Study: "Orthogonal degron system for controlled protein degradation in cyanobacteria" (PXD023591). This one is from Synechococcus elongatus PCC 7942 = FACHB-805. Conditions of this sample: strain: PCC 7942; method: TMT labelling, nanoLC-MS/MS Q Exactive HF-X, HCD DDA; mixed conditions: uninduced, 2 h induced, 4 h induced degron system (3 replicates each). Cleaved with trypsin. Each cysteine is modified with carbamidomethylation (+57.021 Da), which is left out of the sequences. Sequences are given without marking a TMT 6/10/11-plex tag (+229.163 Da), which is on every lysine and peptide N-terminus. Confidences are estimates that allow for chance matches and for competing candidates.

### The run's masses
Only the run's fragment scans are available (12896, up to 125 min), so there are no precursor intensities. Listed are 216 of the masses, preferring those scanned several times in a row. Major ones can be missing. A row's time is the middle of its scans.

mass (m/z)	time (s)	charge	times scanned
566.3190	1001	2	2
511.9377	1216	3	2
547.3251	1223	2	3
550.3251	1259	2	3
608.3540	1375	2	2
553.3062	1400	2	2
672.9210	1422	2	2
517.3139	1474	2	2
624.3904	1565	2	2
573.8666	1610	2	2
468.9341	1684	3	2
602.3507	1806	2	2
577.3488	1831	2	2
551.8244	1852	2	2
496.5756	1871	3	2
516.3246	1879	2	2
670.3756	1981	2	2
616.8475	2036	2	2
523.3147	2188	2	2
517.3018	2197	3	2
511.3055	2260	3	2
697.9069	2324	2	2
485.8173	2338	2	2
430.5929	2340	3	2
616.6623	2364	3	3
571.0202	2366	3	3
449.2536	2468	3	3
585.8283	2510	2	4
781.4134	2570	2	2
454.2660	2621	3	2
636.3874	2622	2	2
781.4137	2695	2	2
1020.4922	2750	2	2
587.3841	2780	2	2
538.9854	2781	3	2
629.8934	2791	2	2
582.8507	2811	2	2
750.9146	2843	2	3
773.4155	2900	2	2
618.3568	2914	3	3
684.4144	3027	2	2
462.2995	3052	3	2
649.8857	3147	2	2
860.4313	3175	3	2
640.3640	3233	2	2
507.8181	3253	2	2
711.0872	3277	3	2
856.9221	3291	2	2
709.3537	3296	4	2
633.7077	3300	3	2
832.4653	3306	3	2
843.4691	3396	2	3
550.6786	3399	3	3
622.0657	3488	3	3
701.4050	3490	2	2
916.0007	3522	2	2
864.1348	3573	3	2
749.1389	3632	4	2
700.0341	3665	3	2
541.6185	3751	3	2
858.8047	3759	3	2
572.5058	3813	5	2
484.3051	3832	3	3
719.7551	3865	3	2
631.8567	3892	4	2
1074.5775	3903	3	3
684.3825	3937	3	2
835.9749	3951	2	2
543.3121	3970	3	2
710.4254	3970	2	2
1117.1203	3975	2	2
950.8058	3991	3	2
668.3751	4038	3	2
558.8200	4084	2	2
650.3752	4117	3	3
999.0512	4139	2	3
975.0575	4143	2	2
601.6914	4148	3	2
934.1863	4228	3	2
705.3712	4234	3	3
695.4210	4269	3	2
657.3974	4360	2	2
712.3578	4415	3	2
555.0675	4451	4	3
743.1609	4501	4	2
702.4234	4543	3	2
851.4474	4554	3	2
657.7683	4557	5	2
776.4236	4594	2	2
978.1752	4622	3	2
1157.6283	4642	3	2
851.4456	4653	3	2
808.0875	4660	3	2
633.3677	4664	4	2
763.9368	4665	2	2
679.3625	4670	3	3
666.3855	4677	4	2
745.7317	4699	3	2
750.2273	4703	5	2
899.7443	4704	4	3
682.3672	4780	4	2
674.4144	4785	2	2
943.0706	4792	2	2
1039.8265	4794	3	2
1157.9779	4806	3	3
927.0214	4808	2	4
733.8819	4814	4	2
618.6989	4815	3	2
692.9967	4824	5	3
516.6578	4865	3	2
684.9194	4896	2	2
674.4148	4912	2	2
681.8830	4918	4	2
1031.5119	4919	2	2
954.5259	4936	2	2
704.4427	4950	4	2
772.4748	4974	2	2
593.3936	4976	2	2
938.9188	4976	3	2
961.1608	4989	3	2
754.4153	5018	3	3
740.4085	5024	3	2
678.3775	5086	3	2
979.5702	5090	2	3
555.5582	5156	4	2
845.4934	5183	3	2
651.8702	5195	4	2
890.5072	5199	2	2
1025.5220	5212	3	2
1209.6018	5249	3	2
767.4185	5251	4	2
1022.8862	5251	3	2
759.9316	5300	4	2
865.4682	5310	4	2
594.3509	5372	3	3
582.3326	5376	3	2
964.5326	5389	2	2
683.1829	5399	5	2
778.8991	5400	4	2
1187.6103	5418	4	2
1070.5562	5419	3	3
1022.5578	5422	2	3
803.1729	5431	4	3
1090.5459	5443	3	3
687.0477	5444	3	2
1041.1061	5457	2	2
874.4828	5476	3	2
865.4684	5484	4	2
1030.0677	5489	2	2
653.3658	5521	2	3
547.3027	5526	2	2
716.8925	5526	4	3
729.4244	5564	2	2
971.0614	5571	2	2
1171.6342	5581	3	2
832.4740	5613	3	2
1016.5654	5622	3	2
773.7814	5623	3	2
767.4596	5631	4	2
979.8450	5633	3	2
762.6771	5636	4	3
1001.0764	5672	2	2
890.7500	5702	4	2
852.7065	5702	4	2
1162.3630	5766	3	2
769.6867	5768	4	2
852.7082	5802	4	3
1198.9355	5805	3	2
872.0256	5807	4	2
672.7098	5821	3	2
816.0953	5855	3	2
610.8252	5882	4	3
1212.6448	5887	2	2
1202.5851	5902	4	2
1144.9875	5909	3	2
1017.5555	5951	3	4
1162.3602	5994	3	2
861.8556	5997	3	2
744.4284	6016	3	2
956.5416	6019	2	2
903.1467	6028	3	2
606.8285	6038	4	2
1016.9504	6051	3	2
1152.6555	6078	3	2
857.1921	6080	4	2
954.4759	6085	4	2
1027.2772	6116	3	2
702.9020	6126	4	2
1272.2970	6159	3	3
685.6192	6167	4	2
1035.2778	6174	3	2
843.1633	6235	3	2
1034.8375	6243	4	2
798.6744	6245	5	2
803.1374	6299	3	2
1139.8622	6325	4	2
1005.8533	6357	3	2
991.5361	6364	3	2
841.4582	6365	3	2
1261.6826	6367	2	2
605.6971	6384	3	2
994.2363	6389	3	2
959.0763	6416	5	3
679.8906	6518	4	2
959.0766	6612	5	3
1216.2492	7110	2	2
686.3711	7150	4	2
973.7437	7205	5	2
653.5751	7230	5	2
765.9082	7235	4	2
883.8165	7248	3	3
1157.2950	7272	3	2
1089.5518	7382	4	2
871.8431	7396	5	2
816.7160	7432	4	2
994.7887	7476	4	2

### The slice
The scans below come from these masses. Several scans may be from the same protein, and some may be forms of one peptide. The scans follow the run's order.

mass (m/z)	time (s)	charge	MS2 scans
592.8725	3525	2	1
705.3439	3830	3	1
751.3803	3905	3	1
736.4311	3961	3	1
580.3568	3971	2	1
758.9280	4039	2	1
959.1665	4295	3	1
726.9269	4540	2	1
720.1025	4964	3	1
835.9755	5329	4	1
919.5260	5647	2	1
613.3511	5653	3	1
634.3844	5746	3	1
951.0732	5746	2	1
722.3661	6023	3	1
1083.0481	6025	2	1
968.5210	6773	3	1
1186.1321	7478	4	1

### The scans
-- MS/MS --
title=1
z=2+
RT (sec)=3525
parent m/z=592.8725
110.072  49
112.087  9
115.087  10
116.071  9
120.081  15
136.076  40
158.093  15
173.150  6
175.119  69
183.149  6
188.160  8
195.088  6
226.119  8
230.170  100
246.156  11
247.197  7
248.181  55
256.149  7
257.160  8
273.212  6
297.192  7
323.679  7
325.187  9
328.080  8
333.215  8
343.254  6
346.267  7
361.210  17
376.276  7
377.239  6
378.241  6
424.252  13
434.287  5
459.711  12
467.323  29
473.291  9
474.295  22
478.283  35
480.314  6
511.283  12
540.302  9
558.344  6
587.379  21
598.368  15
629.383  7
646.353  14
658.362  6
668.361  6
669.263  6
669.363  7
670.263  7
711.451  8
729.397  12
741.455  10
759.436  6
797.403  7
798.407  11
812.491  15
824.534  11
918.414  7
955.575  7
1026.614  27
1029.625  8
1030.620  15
Ions assigned: 175.119 (y1); 598.368 (y6); 711.451 (y7); 824.534 (y8); 361.210 (b1); 474.295 (b2); 587.379 (b3); 741.455 (b5); 812.491 (b6); 158.093 (y1-17); 257.160 (y2-17); 333.215 (a1); 226.119 (PGA internal); 325.187 (PGAV internal); 112.087 (imm. R-17); 230.170 (whole tag)
Proposed peptides:
* MILPGAVVR (0.99)

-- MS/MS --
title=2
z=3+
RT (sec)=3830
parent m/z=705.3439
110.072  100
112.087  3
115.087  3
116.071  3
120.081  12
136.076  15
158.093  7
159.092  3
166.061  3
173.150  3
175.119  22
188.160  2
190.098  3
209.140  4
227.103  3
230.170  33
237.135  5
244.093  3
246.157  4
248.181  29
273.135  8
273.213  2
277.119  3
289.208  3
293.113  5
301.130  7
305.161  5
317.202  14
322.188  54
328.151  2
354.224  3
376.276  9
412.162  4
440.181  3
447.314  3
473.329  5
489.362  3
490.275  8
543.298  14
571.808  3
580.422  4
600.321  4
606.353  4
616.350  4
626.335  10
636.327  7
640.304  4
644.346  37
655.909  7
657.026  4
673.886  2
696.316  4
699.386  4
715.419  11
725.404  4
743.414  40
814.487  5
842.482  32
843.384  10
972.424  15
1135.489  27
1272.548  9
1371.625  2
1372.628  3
Ions assigned: 175.119 (y1); 322.188 (y2); 696.316 (y5); 843.384 (y6); 972.424 (y7); 1135.489 (y8); 1272.548 (y9); 1371.625 (y10); 317.202 (b1); 543.298 (b3); 644.346 (b4); 743.414 (b5); 842.482 (b6); 490.275 (b7^2); 571.808 (b8^2); 636.327 (b9^2); 158.093 (y1-17); 305.161 (y2-17); 626.335 (b4-18); 725.404 (b5-18); 289.208 (a1); 616.350 (a4); 715.419 (a5); 814.487 (a6); 209.140 (VH-28 internal); 227.103 (PE internal); 237.135 (VH internal); 244.093 (QD internal); 273.135 (HY-28 internal); 277.119 (EF internal); 293.113 (YE internal); 301.130 (HY internal); 328.151 (PET internal); 440.181 (YEF internal); 110.072 (imm. H); 112.087 (imm. R-17); 120.081 (imm. F); 136.076 (imm. Y); 230.170 (whole tag); 1372.628 (y10 isotope)
Proposed peptides:
* SPETVVHYEFMQDFR (0.99)

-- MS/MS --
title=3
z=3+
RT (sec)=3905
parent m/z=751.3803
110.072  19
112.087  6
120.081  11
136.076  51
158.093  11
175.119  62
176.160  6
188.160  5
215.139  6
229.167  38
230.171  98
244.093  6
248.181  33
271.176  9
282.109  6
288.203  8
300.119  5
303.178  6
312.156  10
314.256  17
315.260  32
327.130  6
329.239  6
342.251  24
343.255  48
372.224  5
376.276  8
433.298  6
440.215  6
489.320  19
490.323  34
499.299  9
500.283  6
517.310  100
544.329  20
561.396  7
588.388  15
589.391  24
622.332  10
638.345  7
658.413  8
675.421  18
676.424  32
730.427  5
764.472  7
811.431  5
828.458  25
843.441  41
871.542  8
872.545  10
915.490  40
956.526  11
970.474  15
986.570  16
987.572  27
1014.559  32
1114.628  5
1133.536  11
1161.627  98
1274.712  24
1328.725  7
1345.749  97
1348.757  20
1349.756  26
Ions assigned: 175.119 (y1); 303.178 (y2); 622.332 (y5); 970.474 (y8); 1133.536 (y9); 329.239 (b1); 544.329 (b3); 843.441 (b6); 956.526 (b7); 158.093 (y1-17); 112.087 (imm. R-17); 136.076 (imm. Y); 230.171 (whole tag)
Proposed peptides:
* VTNPSDIYYGYQGYVQR (0.99)

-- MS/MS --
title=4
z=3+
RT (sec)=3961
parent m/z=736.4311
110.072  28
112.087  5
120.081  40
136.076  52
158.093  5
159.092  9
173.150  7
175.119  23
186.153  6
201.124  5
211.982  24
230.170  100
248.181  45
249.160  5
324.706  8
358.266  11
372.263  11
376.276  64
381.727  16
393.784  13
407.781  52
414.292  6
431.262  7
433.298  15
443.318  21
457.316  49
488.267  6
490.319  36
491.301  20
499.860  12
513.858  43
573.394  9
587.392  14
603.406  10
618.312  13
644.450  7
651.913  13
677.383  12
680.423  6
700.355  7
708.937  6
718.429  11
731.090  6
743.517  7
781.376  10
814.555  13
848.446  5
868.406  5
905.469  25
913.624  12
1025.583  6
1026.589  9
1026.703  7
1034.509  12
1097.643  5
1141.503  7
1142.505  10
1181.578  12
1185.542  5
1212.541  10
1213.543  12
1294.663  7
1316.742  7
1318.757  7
Ions assigned: 376.276 (y1); 491.301 (y2); 677.383 (y3); 848.446 (y5); 905.469 (y6); 1034.509 (y7); 1181.578 (y8); 1294.663 (y9); 644.450 (b2); 743.517 (b3); 372.263 (b3^2); 814.555 (b4); 407.781 (b4^2); 913.624 (b5); 457.316 (b5^2); 1026.703 (b6); 513.858 (b6^2); 587.392 (b7^2); 651.913 (b8^2); 680.423 (b9^2); 708.937 (b10^2); 358.266 (y1-18); 120.081 (imm. F); 159.092 (imm. W); 230.170 (whole tag)
Proposed peptides:
* GKVAVLFEGGNWDK (0.99)

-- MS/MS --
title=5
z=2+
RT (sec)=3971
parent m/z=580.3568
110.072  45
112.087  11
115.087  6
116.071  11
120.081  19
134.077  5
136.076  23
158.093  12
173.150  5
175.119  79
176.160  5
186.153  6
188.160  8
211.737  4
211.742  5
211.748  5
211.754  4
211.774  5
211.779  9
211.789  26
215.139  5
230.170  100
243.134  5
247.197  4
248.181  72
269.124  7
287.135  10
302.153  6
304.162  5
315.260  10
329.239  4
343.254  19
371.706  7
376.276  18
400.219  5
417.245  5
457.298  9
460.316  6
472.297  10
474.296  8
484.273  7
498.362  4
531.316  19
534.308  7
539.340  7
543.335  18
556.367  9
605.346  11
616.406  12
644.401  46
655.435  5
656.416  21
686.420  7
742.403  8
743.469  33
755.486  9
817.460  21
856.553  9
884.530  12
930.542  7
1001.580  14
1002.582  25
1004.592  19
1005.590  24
Ions assigned: 175.119 (y1); 304.162 (y2); 417.245 (y3); 686.420 (y6); 817.460 (y7); 343.254 (b1); 474.296 (b2); 531.316 (b3); 644.401 (b4); 743.469 (b5); 856.553 (b6); 158.093 (y1-17); 287.135 (y2-17); 400.219 (y3-17); 315.260 (a1); 616.406 (a4); 302.153 (MGL internal); 112.087 (imm. R-17); 230.170 (whole tag)
Proposed peptides:
* LMGLVIER (0.99)

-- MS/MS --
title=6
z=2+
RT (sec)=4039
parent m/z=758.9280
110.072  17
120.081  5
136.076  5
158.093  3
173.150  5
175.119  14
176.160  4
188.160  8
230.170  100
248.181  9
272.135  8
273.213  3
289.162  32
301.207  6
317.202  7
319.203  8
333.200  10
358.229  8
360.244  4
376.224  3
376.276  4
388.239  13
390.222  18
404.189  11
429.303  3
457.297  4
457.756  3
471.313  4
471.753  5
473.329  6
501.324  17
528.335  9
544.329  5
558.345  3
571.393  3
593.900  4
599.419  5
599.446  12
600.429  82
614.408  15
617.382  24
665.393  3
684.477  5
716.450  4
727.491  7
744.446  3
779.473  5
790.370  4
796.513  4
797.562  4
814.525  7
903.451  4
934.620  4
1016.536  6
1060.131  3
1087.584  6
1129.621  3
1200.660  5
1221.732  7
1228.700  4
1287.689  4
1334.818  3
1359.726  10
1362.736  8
Ions assigned: 175.119 (y1); 289.162 (y2); 404.189 (y3); 790.370 (y7); 903.451 (y8); 1016.536 (y9); 1129.621 (y10); 1200.660 (y11); 317.202 (b1); 388.239 (b2); 501.324 (b3); 614.408 (b4); 727.491 (b5); 814.525 (b6); 1228.700 (b10); 158.093 (y1-17); 272.135 (y2-17); 796.513 (b6-18); 360.244 (a2); 473.329 (a3); 230.170 (whole tag)
Proposed peptides:
* SAIILSLADDNR (0.99)
Looks chimeric with: QLGHNYIGTEHLLLGLIR, charge 3, m/z 759.44; its peaks: 471.313 (b2); 528.335 (b3); 571.393 (y5); 665.393 (b4); 684.477 (y6); 797.562 (y7); 934.620 (y8); 1221.732 (y11); 1334.818 (y12)

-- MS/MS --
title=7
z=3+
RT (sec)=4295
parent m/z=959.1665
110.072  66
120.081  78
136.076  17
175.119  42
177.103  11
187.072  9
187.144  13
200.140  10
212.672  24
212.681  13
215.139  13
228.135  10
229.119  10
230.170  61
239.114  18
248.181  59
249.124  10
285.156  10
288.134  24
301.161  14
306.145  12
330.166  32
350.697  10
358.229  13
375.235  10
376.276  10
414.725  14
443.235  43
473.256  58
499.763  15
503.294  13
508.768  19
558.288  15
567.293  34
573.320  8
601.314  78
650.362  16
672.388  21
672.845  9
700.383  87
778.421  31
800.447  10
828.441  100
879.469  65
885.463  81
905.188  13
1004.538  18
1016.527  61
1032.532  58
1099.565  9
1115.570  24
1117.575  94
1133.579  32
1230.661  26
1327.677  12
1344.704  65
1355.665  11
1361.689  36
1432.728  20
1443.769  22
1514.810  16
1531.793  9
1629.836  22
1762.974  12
Ions assigned: 175.119 (y1); 375.235 (y3); 503.294 (y4); 650.362 (y5); 778.421 (y6); 879.469 (y7); 1016.527 (y8); 508.768 (y8^2); 1117.575 (y9); 1230.661 (y10); 1344.704 (y11); 1443.769 (y12); 1514.810 (y13); 1629.836 (y14); 358.229 (b1); 473.256 (b2); 601.314 (b3); 700.383 (b4); 828.441 (b5); 885.463 (b6); 1032.532 (b7); 1133.579 (b8); 1361.689 (b10); 1432.728 (b11); 1531.793 (b12); 499.763 (y8-18^2); 1099.565 (y9-18); 1327.677 (y11-17); 1115.570 (b8-18); 573.320 (a3); 672.388 (a4); 800.447 (a5); 1004.538 (a7); 187.072 (DA internal); 187.144 (TL-28 internal); 200.140 (QV-28 internal); 215.139 (TL internal); 228.135 (QV internal); 229.119 (LD internal); 239.114 (TH internal); 249.124 (FT internal); 285.156 (VQG internal); 288.134 (GFT-18 internal); 306.145 (GFT internal); 330.166 (TLD internal); 110.072 (imm. H); 120.081 (imm. F); 230.170 (whole tag)
Proposed peptides:
* QDQVQGFTLDAVNITHTQFQTVR (0.99)

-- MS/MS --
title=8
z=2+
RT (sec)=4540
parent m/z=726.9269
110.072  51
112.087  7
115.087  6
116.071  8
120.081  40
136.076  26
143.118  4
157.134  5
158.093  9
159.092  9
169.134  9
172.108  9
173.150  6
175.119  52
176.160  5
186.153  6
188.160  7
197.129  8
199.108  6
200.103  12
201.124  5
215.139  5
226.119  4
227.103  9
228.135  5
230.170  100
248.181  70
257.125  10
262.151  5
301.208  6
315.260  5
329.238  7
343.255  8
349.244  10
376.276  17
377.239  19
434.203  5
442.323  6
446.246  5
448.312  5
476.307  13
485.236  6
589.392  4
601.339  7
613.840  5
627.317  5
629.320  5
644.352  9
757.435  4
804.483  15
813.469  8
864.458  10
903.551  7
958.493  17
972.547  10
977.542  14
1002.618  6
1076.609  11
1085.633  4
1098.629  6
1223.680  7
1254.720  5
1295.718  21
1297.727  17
Ions assigned: 175.119 (y1); 864.458 (y8); 977.542 (y9); 1076.609 (y10); 377.239 (b1); 476.307 (b2); 589.392 (b3); 804.483 (b6); 903.551 (b7); 1002.618 (b8); 158.093 (y1-17); 434.203 (y3-17); 349.244 (a1); 448.312 (a2); 228.135 (LGG internal); 112.087 (imm. R-17); 120.081 (imm. F); 230.170 (whole tag)
Proposed peptides:
* FVLGGTVVFER (0.99)

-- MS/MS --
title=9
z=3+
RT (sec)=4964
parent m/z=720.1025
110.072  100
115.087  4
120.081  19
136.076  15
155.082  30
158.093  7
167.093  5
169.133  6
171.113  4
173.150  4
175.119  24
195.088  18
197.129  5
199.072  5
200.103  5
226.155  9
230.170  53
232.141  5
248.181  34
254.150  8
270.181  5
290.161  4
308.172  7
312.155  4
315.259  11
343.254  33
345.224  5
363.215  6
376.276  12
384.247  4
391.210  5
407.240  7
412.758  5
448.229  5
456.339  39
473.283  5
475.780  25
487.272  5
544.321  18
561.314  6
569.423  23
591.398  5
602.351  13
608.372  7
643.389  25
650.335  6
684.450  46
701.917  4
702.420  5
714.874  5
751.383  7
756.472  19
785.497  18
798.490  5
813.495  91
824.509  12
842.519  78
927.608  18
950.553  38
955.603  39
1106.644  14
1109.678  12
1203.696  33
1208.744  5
Ions assigned: 175.119 (y1); 232.141 (y2); 345.224 (y3); 473.283 (y4); 544.321 (y5); 643.389 (y6); 756.472 (y7); 813.495 (y8); 950.553 (y9); 475.780 (y9^2); 1106.644 (y11); 1203.696 (y12); 602.351 (y12^2); 343.254 (b1); 456.339 (b2); 569.423 (b3); 684.450 (b4); 785.497 (b5); 842.519 (b6); 955.603 (b7); 1109.678 (b9); 1208.744 (b10); 701.917 (b12^2); 158.093 (y1-17); 824.509 (b6-18); 315.259 (a1); 927.608 (a7); 155.082 (PG internal); 167.093 (HG-28 internal); 171.113 (GL internal); 195.088 (HG internal); 200.103 (AQ internal); 254.150 (PGV internal); 270.181 (GLV internal); 308.172 (HGL internal); 391.210 (PGVH internal); 407.240 (VHGL internal); 448.229 (PGVHG internal); 561.314 (PGVHGL internal); 110.072 (imm. H); 230.170 (whole tag); 702.420 (b12^2 isotope)
Proposed peptides:
* LILDTGLPGVHGLVAQLGR (0.99)

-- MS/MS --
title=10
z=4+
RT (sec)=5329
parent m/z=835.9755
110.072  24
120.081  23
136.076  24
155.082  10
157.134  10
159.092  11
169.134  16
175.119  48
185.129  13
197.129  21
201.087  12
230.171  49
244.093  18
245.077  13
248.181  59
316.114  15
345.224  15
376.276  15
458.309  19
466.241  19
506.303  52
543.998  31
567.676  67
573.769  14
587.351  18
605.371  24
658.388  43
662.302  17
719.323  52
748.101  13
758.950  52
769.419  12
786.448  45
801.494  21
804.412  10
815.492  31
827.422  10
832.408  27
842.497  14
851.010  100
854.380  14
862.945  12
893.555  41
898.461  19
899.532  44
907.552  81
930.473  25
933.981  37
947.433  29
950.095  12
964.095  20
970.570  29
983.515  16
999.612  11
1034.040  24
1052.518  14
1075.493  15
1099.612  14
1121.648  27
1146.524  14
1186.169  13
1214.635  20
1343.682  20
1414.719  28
Ions assigned: 175.119 (y1); 345.224 (y3); 458.309 (y4); 587.351 (y5); 658.388 (y6); 786.448 (y7); 899.532 (y8); 970.570 (y9); 1099.612 (y10); 1214.635 (y11); 1343.682 (y12); 1414.719 (y13); 758.950 (b11^2); 506.303 (b11^3); 815.492 (b12^2); 543.998 (b12^3); 851.010 (b13^2); 567.676 (b13^3); 907.552 (b14^2); 605.371 (b14^3); 964.095 (b15^2); 999.612 (b16^2); 1121.648 (b18^2); 748.101 (b18^3); 1186.169 (b19^2); 769.419 (y7-17); 842.497 (b13-17^2); 157.134 (IA-28 internal); 185.129 (IA internal); 201.087 (AE internal); 245.077 (ED internal); 316.114 (AED internal); 230.171 (whole tag)
Proposed peptides:
* SQRPRPQPLVQIALIAEDEALQAELAVR (0.99)

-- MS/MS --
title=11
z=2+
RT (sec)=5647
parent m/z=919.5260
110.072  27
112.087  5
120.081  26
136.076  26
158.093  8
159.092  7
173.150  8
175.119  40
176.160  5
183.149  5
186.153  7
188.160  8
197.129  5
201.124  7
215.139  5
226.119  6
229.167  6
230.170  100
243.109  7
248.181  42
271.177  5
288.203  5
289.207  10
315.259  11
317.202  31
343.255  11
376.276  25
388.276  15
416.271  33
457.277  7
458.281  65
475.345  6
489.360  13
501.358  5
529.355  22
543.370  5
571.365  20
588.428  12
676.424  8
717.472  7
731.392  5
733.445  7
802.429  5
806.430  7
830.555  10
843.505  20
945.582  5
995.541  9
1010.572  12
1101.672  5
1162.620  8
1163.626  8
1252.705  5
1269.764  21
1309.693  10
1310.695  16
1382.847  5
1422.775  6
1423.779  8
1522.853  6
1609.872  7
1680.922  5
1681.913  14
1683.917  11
Ions assigned: 175.119 (y1); 288.203 (y2); 843.505 (y7); 1162.620 (y10); 1422.775 (y12); 317.202 (b1); 416.271 (b2); 529.355 (b3); 676.424 (b4); 733.445 (b5); 995.541 (b7); 1309.693 (b10); 158.093 (y1-17); 271.177 (y2-17); 289.207 (a1); 388.276 (a2); 501.358 (a3); 112.087 (imm. R-17); 120.081 (imm. F); 230.170 (whole tag); 1163.626 (y10 isotope); 1310.695 (b10 isotope); 1423.779 (y12 isotope)
Proposed peptides:
* SVIFGFDTVNQLLR (0.99)

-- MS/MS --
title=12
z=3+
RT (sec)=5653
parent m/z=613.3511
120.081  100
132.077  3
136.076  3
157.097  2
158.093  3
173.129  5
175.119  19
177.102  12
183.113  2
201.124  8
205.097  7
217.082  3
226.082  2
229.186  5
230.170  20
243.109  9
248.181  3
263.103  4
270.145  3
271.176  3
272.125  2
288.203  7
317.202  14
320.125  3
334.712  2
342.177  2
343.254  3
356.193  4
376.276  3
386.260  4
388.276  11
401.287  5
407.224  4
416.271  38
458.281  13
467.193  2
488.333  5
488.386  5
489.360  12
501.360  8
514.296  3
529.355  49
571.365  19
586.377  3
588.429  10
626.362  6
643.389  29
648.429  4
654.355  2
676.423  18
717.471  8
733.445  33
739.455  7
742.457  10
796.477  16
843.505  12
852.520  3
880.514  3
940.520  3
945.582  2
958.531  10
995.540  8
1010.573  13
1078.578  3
Same neutral mass as scan 11, in a different charge state and at about the same time. Recurring here: scan 11's b2, b3, b4, b5, b7, y1, y2 and y7.
Ions assigned: 175.119 (y1); 288.203 (y2); 401.287 (y3); 643.389 (y5); 742.457 (y6); 843.505 (y7); 958.531 (y8); 317.202 (b1); 416.271 (b2); 529.355 (b3); 676.423 (b4); 733.445 (b5); 880.514 (b6); 995.540 (b7); 158.093 (y1-17); 271.176 (y2-17); 626.362 (y5-17); 940.520 (y8-18); 1078.578 (b8-18); 388.276 (a2); 501.360 (a3); 648.429 (a4); 852.520 (a6); 173.129 (TV-28 internal); 177.102 (FG-28 internal); 183.113 (TV-18 internal); 201.124 (TV internal); 205.097 (FG internal); 217.082 (DT internal); 243.109 (NQ internal); 263.103 (FD internal); 320.125 (GFD internal); 342.177 (VNQ internal); 356.193 (NQL internal); 467.193 (FGFD internal); 120.081 (imm. F); 230.170 (whole tag)
Proposed peptides:
* SVIFGFDTVNQLLR (0.95)
Looks chimeric with: LDLPAGVDIEVKL, charge 3, m/z 614.05; its peaks: 458.281 (b2); 489.360 (y2); 571.365 (b3); 588.429 (y3); 717.471 (y4); 739.455 (b5); 796.477 (b6); 945.582 (y6); 1010.573 (b8)

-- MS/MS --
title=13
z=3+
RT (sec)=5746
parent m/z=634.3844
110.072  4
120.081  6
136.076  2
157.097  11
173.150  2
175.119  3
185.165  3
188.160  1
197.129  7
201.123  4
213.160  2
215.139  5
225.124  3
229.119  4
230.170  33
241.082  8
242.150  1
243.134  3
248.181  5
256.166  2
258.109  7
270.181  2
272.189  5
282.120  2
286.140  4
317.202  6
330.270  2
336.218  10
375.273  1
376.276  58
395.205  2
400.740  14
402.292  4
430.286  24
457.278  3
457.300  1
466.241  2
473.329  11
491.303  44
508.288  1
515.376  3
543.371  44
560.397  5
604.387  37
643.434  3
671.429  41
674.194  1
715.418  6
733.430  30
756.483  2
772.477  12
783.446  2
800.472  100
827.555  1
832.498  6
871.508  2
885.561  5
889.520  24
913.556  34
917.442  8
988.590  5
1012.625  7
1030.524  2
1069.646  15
Ions assigned: 376.276 (y1); 491.303 (y2); 604.387 (y3); 733.430 (y4); 832.498 (y5); 889.520 (y6); 988.590 (y7); 317.202 (b1); 430.286 (b2); 543.371 (b3); 671.429 (b4); 800.472 (b5); 913.556 (b6); 1012.625 (b7); 1069.646 (b8); 715.418 (y4-18); 871.508 (y6-18); 783.446 (b5-17); 402.292 (a2); 515.376 (a3); 643.434 (a4); 772.477 (a5); 885.561 (a6); 157.097 (VG internal); 185.165 (LV-28 internal); 201.123 (VE-28 internal); 213.160 (LV internal); 215.139 (EL-28 internal); 225.124 (EL-18 internal); 229.119 (VE internal); 242.150 (LQ internal); 243.134 (EL internal); 256.166 (VGV internal); 258.109 (QE internal); 270.181 (LVG internal); 286.140 (GVE internal); 230.170 (whole tag)
Proposed peptides:
* SLLQELVGVELDK (0.99)

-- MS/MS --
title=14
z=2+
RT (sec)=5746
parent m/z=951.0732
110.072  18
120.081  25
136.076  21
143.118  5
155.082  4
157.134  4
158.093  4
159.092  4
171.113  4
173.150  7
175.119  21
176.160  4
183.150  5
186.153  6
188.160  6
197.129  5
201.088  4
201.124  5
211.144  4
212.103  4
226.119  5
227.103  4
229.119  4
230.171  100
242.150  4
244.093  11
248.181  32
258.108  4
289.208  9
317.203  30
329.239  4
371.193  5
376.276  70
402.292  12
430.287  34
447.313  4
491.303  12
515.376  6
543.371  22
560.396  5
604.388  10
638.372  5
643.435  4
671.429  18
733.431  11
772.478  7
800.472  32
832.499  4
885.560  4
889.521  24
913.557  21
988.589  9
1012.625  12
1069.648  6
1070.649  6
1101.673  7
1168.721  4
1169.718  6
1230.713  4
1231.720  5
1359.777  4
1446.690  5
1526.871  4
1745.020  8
The same neutral mass as scan 13, in a different charge state and at about the same time. Shared peaks include scan 13's b8, y1, y2, y3, y4, y5, y6 and y7.
Ions assigned: 376.276 (y1); 491.303 (y2); 604.388 (y3); 733.431 (y4); 832.499 (y5); 889.521 (y6); 988.589 (y7); 1101.673 (y8); 1230.713 (y9); 317.203 (b1); 430.287 (b2); 543.371 (b3); 671.429 (b4); 800.472 (b5); 913.557 (b6); 1012.625 (b7); 1069.648 (b8); 1168.721 (b9); 289.208 (a1); 402.292 (a2); 515.376 (a3); 643.435 (a4); 772.478 (a5); 885.560 (a6); 201.124 (VE-28 internal); 229.119 (VE internal); 242.150 (LQ internal); 258.108 (QE internal); 371.193 (LQE internal); 230.171 (whole tag); 1070.649 (b8 isotope); 1231.720 (y9 isotope)
Proposed peptides:
* SLLQELVGVELDK (0.99)

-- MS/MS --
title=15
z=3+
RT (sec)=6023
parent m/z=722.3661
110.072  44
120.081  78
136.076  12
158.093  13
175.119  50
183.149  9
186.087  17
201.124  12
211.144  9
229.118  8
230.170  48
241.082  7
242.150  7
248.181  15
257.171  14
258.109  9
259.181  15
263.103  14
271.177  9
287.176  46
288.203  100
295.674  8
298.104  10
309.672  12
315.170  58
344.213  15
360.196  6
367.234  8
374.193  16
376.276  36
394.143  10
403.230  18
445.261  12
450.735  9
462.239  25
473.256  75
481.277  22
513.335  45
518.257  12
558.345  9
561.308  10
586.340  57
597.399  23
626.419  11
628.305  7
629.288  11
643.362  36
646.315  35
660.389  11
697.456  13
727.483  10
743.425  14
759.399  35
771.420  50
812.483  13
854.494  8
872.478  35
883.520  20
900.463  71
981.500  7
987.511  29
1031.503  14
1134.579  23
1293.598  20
Ions assigned: 175.119 (y1); 288.203 (y2); 403.230 (y3); 518.257 (y4); 646.315 (y5); 759.399 (y6); 872.478 (y7); 987.511 (y8); 1134.579 (y9); 344.213 (b1); 473.256 (b2); 586.340 (b3); 643.362 (b4); 771.420 (b5); 900.463 (b6); 1031.503 (b7); 1293.598 (b9); 158.093 (y1-17); 271.177 (y2-17); 628.305 (y5-18); 629.288 (y5-17); 445.261 (a2); 558.345 (a3); 743.425 (a5); 186.087 (GQ internal); 201.124 (DL-28 internal); 229.118 (DL internal); 242.150 (IQ internal); 258.109 (QE internal); 263.103 (FD internal); 394.143 (MFD internal); 120.081 (imm. F); 230.170 (whole tag)
Proposed peptides:
* NEIGQEMFDLIQDDLR (0.99)

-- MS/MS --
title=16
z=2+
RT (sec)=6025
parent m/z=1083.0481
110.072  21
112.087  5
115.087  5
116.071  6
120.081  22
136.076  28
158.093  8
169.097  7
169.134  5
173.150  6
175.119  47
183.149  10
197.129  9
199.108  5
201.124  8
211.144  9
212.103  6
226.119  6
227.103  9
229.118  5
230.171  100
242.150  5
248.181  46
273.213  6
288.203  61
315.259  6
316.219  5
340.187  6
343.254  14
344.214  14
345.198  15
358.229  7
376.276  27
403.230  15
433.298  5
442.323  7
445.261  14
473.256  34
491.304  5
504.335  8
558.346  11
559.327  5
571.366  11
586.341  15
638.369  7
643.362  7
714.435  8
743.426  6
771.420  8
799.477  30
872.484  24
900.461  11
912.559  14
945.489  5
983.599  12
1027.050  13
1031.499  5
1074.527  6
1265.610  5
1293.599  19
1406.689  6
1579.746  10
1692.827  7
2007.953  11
The same neutral mass as scan 15, at another charge and at about the same time. Recurring here: that scan's b5, b6, b7, b9, y1, y2, y3 and y7.
Ions assigned: 175.119 (y1); 288.203 (y2); 403.230 (y3); 872.484 (y7); 1265.610 (y10); 1579.746 (y13); 1692.827 (y14); 344.214 (b1); 473.256 (b2); 586.341 (b3); 643.362 (b4); 771.420 (b5); 900.461 (b6); 1031.499 (b7); 1293.599 (b9); 1406.689 (b10); 158.093 (y1-17); 316.219 (a1); 445.261 (a2); 558.346 (a3); 743.426 (a5); 1074.527 (prec-17^2); 201.124 (DL-28 internal); 229.118 (DL internal); 242.150 (IQ internal); 112.087 (imm. R-17); 120.081 (imm. F); 230.171 (whole tag)
Proposed peptides:
* NEIGQEMFDLIQDDLR (0.99)

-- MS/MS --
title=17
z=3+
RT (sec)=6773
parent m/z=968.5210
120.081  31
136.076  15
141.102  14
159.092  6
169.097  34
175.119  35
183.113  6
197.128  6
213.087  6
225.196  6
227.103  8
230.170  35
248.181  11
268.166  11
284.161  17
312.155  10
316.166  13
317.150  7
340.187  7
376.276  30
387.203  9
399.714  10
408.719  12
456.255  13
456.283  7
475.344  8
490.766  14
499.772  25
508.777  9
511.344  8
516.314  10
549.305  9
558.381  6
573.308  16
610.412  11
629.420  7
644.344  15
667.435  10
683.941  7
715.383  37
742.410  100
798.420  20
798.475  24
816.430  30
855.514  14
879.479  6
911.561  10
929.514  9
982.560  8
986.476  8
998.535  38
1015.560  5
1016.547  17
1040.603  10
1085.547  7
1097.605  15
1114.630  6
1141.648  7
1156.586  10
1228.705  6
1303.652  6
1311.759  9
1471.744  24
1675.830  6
Ions assigned: 175.119 (y1); 516.314 (y4); 742.410 (y6); 986.476 (y8); 1085.547 (y9); 1156.586 (y10); 1303.652 (y11); 1471.744 (y13); 1675.830 (y15); 573.308 (b3); 644.344 (b4); 715.383 (b5); 816.430 (b6); 929.514 (b7); 1016.547 (b8); 1228.705 (b10); 798.420 (b6-18); 998.535 (b8-18); 1097.605 (b9-18); 141.102 (PA-28 internal); 169.097 (PA internal); 213.087 (DP internal); 227.103 (PE internal); 316.166 (FPA internal); 340.187 (PEL internal); 387.203 (PAFA internal); 120.081 (imm. F); 230.170 (whole tag)
Proposed peptides:
* EVDAATLSVIGFPAFAVEDPELIDR (0.90)

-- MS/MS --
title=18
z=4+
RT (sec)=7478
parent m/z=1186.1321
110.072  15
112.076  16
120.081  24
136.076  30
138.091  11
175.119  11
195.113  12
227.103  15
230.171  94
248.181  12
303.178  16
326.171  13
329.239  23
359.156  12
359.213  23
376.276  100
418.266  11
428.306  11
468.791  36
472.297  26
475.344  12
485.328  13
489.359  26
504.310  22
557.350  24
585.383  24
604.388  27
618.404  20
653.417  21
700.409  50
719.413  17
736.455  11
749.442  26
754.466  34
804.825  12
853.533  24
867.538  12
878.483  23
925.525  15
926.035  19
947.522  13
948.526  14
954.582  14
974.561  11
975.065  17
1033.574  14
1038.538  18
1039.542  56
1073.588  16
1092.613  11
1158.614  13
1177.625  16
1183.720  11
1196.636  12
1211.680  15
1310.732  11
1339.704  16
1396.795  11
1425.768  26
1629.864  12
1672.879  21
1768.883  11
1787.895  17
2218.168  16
Ions assigned: 376.276 (y1); 489.359 (y2); 618.404 (y3); 749.442 (y4); 878.483 (y5); 1092.613 (y7); 329.239 (b1); 428.306 (b2); 485.328 (b3); 653.417 (b5); 754.466 (b6); 853.533 (b7); 954.582 (b8); 1211.680 (b11); 1425.768 (b13); 1629.864 (b15); 736.455 (b6-18); 326.171 (PEV internal); 359.156 (TAAD internal); 110.072 (imm. H); 120.081 (imm. F); 136.076 (imm. Y); 230.171 (whole tag)
Proposed peptides:
* VVGPATVTAADVDFGPEVEVINPNHYIASLSEGATLEMELK (0.90)

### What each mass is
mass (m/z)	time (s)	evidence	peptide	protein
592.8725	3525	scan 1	MILPGAVVR	DUF3252 domain-containing protein (Q31KY2)
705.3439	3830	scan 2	SPETVVHYEFMQDFR	Coenzyme F420 hydrogenase (Q31NI0)
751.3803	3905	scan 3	VTNPSDIYYGYQGYVQR	DUF3252 domain-containing protein (Q31KY2)
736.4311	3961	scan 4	GKVAVLFEGGNWDK	DUF3252 domain-containing protein (Q31KY2)
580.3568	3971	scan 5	LMGLVIER	Coenzyme F420 hydrogenase (Q31NI0)
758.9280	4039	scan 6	SAIILSLADDNR	DUF1400 domain-containing protein (Q31Q04)
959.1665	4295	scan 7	QDQVQGFTLDAVNITHTQFQTVR	DUF1400 domain-containing protein (Q31Q04)
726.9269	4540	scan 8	FVLGGTVVFER	smc
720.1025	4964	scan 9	LILDTGLPGVHGLVAQLGR	smc
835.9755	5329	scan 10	SQRPRPQPLVQIALIAEDEALQAELAVR	Phosphorylase kinase alpha subunit (Q31MN9)
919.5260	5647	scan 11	SVIFGFDTVNQLLR	Phosphorylase kinase alpha subunit (Q31MN9)
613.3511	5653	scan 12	SVIFGFDTVNQLLR	Phosphorylase kinase alpha subunit (Q31MN9)
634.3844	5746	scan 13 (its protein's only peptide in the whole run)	SLLQELVGVELDK	3'-5' exonuclease (Q31QF9) (rests on one peptide)
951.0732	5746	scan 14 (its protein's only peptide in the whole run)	SLLQELVGVELDK	3'-5' exonuclease (Q31QF9) (rests on one peptide)
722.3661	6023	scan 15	NEIGQEMFDLIQDDLR	Coenzyme F420 hydrogenase (Q31NI0)
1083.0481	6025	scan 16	NEIGQEMFDLIQDDLR	Coenzyme F420 hydrogenase (Q31NI0)
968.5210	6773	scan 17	EVDAATLSVIGFPAFAVEDPELIDR	Phosphorylase kinase alpha subunit (Q31MN9)
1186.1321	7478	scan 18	VVGPATVTAADVDFGPEVEVINPNHYIASLSEGATLEMELK	-

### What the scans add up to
- Scans 1, 3 and 4: 3 peptides of DUF3252 domain-containing protein (Synpcc7942_2257, Q31KY2). These scans cover residues 1-26 and 30-43 of its 55 residues.
- Scans 2, 5, 15 and 16: 3 peptides of Coenzyme F420 hydrogenase (Synpcc7942_1359, Q31NI0). These scans cover residues 214-228, 290-305 and 339-346 of its 401 residues.
- Scans 6 and 7: 2 peptides of DUF1400 domain-containing protein (Synpcc7942_0834, Q31Q04). These scans cover residues 51-73 and 122-133 of its 217 residues.
- Scans 8 and 9: 2 peptides of Chromosome partition protein Smc (smc, Q5N0D2). These scans cover residues 535-553 and 641-651 of its 1195 residues.
- Scans 10, 11, 12 and 17: 3 peptides of Phosphorylase kinase alpha subunit (Synpcc7942_1650, Q31MN9). These scans cover residues 259-283, 436-463 and 862-875 of its 1079 residues.